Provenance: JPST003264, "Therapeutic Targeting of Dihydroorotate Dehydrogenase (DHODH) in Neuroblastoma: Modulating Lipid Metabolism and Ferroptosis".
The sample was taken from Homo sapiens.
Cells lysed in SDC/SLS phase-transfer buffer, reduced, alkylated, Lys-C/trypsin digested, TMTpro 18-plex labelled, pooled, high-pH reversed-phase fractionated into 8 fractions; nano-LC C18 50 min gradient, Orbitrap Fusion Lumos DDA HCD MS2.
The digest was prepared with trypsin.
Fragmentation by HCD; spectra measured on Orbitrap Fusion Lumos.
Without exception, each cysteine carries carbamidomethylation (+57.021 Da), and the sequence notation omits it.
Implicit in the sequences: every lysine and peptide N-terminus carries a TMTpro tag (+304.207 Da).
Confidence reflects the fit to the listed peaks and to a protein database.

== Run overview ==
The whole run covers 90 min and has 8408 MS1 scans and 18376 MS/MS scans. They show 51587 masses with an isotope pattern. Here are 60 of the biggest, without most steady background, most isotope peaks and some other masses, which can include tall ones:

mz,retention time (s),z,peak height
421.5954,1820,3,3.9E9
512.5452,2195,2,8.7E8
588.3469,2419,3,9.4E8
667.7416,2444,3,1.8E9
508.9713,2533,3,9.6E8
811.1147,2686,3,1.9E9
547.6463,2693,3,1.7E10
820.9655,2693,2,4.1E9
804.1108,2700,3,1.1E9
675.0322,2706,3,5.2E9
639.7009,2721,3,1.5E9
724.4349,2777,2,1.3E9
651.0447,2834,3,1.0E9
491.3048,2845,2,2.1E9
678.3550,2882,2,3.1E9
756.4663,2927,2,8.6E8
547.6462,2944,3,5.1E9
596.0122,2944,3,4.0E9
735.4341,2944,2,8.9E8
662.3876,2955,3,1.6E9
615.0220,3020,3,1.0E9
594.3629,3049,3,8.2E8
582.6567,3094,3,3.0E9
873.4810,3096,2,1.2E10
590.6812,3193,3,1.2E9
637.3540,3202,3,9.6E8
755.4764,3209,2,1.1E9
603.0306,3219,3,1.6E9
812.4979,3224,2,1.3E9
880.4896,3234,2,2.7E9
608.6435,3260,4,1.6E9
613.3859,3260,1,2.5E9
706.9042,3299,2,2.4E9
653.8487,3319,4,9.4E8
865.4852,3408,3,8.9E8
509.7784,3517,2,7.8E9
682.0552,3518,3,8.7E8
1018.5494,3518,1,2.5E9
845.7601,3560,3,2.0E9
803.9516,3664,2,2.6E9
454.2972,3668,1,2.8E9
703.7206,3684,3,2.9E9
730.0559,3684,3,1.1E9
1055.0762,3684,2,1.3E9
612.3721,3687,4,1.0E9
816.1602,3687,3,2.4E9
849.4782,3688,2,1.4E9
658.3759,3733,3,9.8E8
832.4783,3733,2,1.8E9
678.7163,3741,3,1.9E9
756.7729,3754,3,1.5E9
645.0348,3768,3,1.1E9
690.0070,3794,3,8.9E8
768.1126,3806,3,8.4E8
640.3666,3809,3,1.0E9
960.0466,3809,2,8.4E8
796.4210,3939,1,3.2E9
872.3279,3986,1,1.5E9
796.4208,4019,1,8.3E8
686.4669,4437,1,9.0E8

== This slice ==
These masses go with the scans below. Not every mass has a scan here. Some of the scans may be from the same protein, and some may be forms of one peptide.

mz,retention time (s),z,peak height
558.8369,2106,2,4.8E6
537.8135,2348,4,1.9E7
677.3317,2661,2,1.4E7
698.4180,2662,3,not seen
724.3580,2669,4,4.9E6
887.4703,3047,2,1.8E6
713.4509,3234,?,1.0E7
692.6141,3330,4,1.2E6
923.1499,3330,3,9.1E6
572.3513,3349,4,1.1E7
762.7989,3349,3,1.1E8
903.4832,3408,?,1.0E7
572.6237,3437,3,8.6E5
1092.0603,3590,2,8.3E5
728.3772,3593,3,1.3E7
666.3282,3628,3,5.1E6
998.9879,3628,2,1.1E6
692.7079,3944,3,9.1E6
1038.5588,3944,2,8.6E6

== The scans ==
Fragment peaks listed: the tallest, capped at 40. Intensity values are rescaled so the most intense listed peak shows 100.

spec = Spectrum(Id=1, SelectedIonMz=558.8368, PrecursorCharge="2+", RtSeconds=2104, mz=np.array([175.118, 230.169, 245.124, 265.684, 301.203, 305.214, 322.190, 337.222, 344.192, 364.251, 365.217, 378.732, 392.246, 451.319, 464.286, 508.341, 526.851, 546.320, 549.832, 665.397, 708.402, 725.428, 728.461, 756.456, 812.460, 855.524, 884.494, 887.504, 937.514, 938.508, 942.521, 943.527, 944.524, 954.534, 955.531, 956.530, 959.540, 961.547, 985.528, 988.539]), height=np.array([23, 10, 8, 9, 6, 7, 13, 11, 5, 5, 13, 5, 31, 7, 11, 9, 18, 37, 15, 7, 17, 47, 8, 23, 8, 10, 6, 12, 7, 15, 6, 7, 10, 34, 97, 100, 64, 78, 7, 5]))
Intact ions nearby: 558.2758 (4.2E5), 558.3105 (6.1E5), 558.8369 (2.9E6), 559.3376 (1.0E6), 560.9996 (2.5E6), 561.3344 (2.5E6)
Fragment ions: y1 175.118, y7 725.428, b1 392.246, b3 546.320, b5 756.456, b6 855.524, y2-NH3 245.124, y3-NH3 344.192, y7-NH3 708.402, a1 364.251, a5 728.461, parent-H2O^2 549.832, int PGPI 365.217, int PGPIV 464.286, tag ion 305.214
Rank 1: SPGPIVSR
Reliability: secure
Protein: Zinc finger C3HC-type protein 1 (ZC3HC1, Q86WB0)

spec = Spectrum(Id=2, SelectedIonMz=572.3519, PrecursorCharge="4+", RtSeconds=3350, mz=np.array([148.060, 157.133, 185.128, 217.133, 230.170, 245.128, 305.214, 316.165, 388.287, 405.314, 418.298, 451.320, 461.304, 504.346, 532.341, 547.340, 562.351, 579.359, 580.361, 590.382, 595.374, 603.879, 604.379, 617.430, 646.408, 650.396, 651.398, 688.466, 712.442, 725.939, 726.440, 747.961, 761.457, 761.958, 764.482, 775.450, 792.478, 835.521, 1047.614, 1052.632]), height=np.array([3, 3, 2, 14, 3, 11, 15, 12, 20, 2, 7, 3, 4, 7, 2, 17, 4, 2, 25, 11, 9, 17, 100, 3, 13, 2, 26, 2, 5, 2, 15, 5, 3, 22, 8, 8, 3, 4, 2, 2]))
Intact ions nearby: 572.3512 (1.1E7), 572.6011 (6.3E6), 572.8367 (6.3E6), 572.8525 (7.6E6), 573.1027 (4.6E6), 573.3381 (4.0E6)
Fragment ions: y1 148.060, y2 580.361, y3 651.398, y4 764.482, y5 835.521, b1 418.298, b2 547.340, b3 646.408, b4 775.450, b5^2 604.379, b7^2 726.440, b8^2 761.958, y2-H2O 562.351, y8-NH3^2 747.961, b5-H2O^2 595.374, int AI-CO 157.133, int AI 185.128, int PF-CO 217.133, int PF 245.128, int PFA 316.165, int AK 504.346, int IAK 617.430, int AIAK 688.466, tag ion 305.214
Rank 1: IEVEKPFAIAKE
Reliability: secure
Protein: Peptidyl-prolyl cis-trans isomerase B (PPIB, P23284)

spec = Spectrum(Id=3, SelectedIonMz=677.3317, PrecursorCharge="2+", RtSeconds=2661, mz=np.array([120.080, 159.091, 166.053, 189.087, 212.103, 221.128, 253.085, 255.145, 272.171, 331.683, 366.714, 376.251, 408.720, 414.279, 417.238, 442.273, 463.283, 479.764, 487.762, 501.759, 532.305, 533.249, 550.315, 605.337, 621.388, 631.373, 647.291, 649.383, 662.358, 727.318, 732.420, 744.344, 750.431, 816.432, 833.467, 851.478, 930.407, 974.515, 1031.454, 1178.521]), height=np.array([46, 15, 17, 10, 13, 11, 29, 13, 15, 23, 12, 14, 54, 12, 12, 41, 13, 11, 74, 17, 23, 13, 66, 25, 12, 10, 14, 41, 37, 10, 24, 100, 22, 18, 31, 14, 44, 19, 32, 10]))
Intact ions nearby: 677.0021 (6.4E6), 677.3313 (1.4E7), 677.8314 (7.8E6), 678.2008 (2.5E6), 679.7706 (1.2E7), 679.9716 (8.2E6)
Fragment ions: y1 166.053, y2 253.085, b1 442.273, b2 605.337, b3 662.358, b5 816.432, b5^2 408.720, b6^2 501.759, y2-CH4SO 189.087, a1 414.279, int GPG 212.103, immonium W 159.091
Rank 1: HYGPGWVSM[Oxidation]
Reliability: secure
Protein: Peptidyl-prolyl cis-trans isomerase B (PPIB, P23284)

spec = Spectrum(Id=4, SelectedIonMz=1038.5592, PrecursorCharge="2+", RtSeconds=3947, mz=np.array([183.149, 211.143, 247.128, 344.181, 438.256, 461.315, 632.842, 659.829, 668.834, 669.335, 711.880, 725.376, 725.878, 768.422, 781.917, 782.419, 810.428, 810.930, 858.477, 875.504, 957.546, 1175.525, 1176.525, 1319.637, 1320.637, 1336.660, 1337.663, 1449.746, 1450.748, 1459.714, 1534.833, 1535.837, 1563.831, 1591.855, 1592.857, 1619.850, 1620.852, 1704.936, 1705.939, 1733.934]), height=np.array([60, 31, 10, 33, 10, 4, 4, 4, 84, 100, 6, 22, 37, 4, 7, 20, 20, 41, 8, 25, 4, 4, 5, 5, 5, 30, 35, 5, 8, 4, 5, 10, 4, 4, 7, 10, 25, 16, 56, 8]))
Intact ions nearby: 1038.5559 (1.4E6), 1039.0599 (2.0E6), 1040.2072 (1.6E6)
Fragment ions: y2 247.128, y3 344.181, b1 461.315, b4 875.504, b8 1336.660, b8^2 668.834, b9 1449.746, b9^2 725.376, b10^2 781.917, b11 1619.850, b11^2 810.428, b4-NH3 858.477, b5-NH3 957.546, b8-NH3 1319.637, b8-H2O^2 659.829, a11 1591.855, b8^2+i 669.335, b9^2+i 725.878, b8-NH3+i 1320.637, b8+i 1337.663, b9+i 1450.748, a11+i 1592.857
Rank 1: RLWDVSCDLLGLPID
Reliability: secure
Protein: Retinol dehydrogenase 11 (RDH11, Q8TC12)

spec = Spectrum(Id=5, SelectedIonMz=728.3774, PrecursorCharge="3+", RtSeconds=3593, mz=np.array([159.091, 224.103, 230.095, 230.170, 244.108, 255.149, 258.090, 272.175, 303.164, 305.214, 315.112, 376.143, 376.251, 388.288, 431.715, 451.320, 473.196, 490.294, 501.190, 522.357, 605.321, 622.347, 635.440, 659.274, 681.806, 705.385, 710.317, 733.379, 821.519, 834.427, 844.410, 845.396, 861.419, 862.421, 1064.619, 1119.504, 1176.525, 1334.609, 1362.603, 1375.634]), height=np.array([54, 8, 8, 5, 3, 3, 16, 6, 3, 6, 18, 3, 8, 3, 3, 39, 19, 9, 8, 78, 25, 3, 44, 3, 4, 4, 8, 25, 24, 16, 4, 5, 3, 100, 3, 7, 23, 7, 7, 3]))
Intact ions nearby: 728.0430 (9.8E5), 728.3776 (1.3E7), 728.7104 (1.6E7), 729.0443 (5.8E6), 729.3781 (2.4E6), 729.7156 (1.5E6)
Fragment ions: y1 451.320, y2 522.357, y3 635.440, y4 821.519, y6 1064.619, b1 376.251, b2 490.294, b3 605.321, b4 733.379, b5 862.421, b7 1119.504, b8 1176.525, b9 1362.603, b5-H2O 844.410, b5-NH3 845.396, a4 705.385, a5 834.427, a9 1334.609, int PC-CO 230.095, int GW 244.108, int PC 258.090, int PCG 315.112, int PCGW 501.190, immonium W 159.091, tag ion 305.214
Rank 1: ANDQEPCGWWLAK
Reliability: secure
Protein: RNA-binding protein FXR1 (FXR1, P51114)

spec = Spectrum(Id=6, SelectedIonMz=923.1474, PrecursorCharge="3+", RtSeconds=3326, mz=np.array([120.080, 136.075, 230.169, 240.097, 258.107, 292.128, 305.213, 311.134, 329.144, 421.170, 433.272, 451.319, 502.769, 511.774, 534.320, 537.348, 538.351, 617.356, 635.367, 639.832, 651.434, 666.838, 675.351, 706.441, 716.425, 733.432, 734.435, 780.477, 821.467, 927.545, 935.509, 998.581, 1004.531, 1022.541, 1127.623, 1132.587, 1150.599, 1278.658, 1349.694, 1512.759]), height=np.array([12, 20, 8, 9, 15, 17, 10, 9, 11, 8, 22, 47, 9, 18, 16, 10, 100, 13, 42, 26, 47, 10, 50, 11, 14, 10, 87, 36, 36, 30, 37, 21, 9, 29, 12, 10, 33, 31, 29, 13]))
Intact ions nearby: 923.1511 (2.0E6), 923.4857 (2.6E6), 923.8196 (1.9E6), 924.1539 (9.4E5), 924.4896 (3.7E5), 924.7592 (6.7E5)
Fragment ions: y1 451.319, y2 538.351, y3 651.434, y4 780.477, y5 927.545, y6 998.581, y7 1127.623, b1 433.272, b2 534.320, b3 635.367, b4 734.435, b5 821.467, b6 935.509, b7 1022.541, b8 1150.599, b9 1278.658, b10 1349.694, b11 1512.759, b3-H2O 617.356, b4-H2O 716.425, b7-H2O 1004.531, b8-H2O 1132.587, a4 706.441, int QE-H2O 240.097, int QE 258.107, int YQ 292.128, int QEA-H2O 311.134, int QEA 329.144, int YQE 421.170, immonium F 120.080, immonium Y 136.075, tag ion 305.213
Rank 1: QTTVSNSQQAYQEAFEISK
Reliability: secure
Protein: 14-3-3 protein beta/alpha (YWHAB, P31946)

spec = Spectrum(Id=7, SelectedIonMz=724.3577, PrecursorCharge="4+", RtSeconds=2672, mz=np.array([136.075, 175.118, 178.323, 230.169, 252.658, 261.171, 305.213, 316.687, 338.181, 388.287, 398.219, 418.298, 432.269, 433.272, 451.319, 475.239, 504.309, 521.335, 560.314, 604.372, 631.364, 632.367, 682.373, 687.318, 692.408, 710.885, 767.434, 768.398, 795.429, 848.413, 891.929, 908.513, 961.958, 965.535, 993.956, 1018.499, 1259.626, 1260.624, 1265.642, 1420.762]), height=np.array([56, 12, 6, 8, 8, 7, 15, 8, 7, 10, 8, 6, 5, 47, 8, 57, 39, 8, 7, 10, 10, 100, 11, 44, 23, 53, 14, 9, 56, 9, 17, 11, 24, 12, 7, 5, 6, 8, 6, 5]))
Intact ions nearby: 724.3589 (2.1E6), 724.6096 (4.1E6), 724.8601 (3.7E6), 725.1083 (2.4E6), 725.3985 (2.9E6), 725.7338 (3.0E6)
Fragment ions: y1 175.118, y2 338.181, y3 475.239, y5 687.318, y6^2 560.314, y8^2 682.373, y9 1420.762, y9^2 710.885, y10^2 768.398, y11^2 848.413, y12^2 891.929, y14^2 993.956, b1 433.272, b2 504.309, b3 632.367, b4 795.429, b5 908.513, b6 965.535, y14-CH4SO^2 961.958, a3 604.372, a4 767.434, immonium Y 136.075, tag ion 305.213
Rank 1: QAQYLGM[Oxidation]SCDGPFKPDHYR
Reliability: secure
Protein: Adenosylhomocysteinase (AHCY, P23526)

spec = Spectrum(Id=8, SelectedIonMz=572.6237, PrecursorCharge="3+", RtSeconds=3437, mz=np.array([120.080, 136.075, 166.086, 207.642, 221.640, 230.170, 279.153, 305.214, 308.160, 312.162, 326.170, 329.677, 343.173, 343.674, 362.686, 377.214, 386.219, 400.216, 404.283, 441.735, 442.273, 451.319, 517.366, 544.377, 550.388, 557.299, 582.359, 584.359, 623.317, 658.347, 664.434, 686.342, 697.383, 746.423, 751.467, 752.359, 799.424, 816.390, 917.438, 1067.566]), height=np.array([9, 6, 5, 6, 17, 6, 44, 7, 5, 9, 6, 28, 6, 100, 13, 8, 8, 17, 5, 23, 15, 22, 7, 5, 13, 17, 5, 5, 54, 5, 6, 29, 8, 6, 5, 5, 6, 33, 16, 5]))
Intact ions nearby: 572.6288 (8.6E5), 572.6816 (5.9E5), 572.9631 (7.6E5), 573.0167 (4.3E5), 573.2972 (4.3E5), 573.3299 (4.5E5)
Fragment ions: y1 451.319, y2 582.359, b1 442.273, b1^2 221.640, b3 658.347, b3^2 329.677, tag ion 305.214
Rank 1: HSESSDWMK selected as M+1
Reliability: probable
Protein: Membrane-associated guanylate kinase, WW and PDZ domain-containing protein 3 (MAGI3, Q5TCQ9)

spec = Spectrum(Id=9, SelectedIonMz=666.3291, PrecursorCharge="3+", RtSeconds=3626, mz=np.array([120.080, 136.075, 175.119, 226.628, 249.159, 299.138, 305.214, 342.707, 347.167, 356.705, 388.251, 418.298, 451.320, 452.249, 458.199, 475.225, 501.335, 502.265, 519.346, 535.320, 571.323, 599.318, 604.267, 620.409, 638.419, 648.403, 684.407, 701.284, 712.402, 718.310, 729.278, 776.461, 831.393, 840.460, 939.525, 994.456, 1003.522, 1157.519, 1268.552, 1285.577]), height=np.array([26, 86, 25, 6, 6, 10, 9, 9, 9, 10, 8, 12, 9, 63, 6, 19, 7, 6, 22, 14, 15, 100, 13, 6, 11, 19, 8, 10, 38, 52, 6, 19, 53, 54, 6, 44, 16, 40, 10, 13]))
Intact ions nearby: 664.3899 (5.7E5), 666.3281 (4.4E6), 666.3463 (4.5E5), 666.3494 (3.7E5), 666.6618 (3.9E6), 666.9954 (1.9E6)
Fragment ions: y1 175.119, y3 347.167, y4 475.225, y5 604.267, y6 718.310, y7 831.393, y8 994.456, y9 1157.519, y10 1285.577, b1 452.249, b2 599.318, b3 712.402, b4 840.460, b5 1003.522, y4-NH3 458.199, y6-NH3 701.284, y10-NH3 1268.552, b2-CH4SO 535.320, b3-CH4SO 648.403, b4-CH4SO 776.461, b5-CH4SO 939.525, a2 571.323, a3 684.407, immonium F 120.080, immonium Y 136.075, tag ion 305.214
Rank 1: M[Oxidation]FLQYYLNEQGDR
Reliability: secure
Protein: H/ACA ribonucleoprotein complex subunit 3 (NOP10, Q9NPE3)

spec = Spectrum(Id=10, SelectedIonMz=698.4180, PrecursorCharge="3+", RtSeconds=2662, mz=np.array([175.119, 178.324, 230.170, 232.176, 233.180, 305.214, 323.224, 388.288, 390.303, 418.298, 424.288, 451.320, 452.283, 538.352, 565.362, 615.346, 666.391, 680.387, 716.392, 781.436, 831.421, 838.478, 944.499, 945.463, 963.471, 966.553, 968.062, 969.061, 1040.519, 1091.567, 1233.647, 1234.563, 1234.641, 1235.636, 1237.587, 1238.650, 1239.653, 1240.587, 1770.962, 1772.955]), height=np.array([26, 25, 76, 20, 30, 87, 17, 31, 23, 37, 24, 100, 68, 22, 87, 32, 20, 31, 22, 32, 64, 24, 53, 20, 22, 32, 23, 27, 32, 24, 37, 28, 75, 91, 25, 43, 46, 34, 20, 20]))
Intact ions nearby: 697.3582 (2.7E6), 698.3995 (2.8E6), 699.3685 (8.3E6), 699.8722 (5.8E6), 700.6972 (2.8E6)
Fragment ions: y1 451.320, y10^2 838.478, b1 418.298, b7 1040.519, a1 390.303, tag ion 305.214
Rank 1: IYGESADAVKK
Reliability: probable
Protein: RNA-binding protein FXR1 (FXR1, P51114)

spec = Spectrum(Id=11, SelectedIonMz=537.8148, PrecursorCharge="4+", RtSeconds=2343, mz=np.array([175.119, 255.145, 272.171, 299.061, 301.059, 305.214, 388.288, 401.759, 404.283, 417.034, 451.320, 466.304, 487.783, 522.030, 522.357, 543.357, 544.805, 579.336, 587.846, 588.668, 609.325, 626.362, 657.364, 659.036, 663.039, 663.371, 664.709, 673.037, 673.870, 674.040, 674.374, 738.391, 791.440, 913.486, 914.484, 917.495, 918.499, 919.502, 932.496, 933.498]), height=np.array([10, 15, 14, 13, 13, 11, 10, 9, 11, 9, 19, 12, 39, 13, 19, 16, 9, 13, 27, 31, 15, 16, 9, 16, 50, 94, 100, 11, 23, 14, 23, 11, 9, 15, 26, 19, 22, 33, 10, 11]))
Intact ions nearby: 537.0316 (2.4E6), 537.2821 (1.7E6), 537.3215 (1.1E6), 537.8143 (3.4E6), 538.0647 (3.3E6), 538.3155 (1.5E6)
Fragment ions: y1 175.119, y2 272.171, y5^2 466.304, y7^2 587.846, y9^2 673.870, y10^2 738.391, b1 404.283, b4^2 401.759, b6^2 487.783, b7^2 544.805, b8^2 609.325, b10^3 588.668, b11^3 626.362, y2-NH3 255.145, y7-NH3^2 579.336, b2-NH3 543.357, tag ion 305.214, y9^2+i 674.374
Rank 1: VRIEGDNENKLPR
Reliability: secure
Protein: RNA-binding protein FXR1 (FXR1, P51114)

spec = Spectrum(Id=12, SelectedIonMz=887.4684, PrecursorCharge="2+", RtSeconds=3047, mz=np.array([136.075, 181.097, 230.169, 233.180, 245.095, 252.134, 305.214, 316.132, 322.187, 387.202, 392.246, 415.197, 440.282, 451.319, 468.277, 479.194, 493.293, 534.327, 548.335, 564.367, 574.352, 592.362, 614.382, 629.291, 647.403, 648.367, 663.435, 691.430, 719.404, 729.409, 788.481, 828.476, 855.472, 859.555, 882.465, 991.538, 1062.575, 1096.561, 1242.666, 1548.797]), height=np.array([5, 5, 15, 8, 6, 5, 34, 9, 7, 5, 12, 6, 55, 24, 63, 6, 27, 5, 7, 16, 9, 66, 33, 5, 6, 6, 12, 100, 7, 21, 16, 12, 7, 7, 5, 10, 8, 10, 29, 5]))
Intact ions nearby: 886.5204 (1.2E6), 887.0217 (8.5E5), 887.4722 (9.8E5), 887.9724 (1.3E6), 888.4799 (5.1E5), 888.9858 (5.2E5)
Fragment ions: y1 451.319, y2 614.382, y3 729.409, y4 828.476, y5 991.538, y6 1062.575, b1 468.277, y8-CH4SO 1242.666, b3-CH4SO 648.367, b4-CH4SO 719.404, b5-CH4SO 882.465, b7-CH4SO 1096.561, a1 440.282, parent-CH4SO^2 855.472, int PM[Oxidation]A 316.132, int PM[Oxidation]AY 479.194, immonium Y 136.075, tag ion 305.214
Rank 1: YPM[Oxidation]AYVDYK
Reliability: secure
Protein: Mitochondrial import receptor subunit TOM34 (TOMM34, Q15785)

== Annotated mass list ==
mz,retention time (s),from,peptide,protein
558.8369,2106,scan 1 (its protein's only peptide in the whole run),SPGPIVSR,ZC3HC1 (rests on one peptide)
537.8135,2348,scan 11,VRIEGDNENKLPR,FXR1
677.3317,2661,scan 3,HYGPGWVSM[Oxidation],PPIB
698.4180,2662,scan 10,IYGESADAVKK,FXR1
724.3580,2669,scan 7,QAQYLGM[Oxidation]SCDGPFKPDHYR,AHCY
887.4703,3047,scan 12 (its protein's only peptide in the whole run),YPM[Oxidation]AYVDYK,TOMM34 (rests on one peptide)
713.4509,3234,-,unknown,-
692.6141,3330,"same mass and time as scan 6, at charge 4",QTTVSNSQQAYQEAFEISK,YWHAB
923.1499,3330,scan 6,QTTVSNSQQAYQEAFEISK,YWHAB
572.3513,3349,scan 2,IEVEKPFAIAKE,PPIB
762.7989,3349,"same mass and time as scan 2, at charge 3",IEVEKPFAIAKE,PPIB
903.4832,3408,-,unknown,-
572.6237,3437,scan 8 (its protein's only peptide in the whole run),HSESSDWMK selected as M+1,MAGI3 (rests on one peptide)
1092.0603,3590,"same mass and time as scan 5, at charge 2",ANDQEPCGWWLAK,FXR1
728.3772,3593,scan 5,ANDQEPCGWWLAK,FXR1
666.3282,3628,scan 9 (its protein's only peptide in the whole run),M[Oxidation]FLQYYLNEQGDR,NOP10 (rests on one peptide)
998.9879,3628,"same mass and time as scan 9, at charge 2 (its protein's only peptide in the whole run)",M[Oxidation]FLQYYLNEQGDR,NOP10 (rests on one peptide)
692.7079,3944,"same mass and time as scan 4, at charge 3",RLWDVSCDLLGLPID,RDH11
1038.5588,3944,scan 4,RLWDVSCDLLGLPID,RDH11

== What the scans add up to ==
- Scans 2 and 3: 2 peptides of Peptidyl-prolyl cis-trans isomerase B (PPIB, P23284). These scans cover residues 132-140 and 205-216 of its 216 residues.
- Scans 5, 10 and 11: 3 peptides of RNA-binding protein FXR1 (FXR1, P51114). These scans cover residues 71-83, 264-274 and 316-328 of its 621 residues.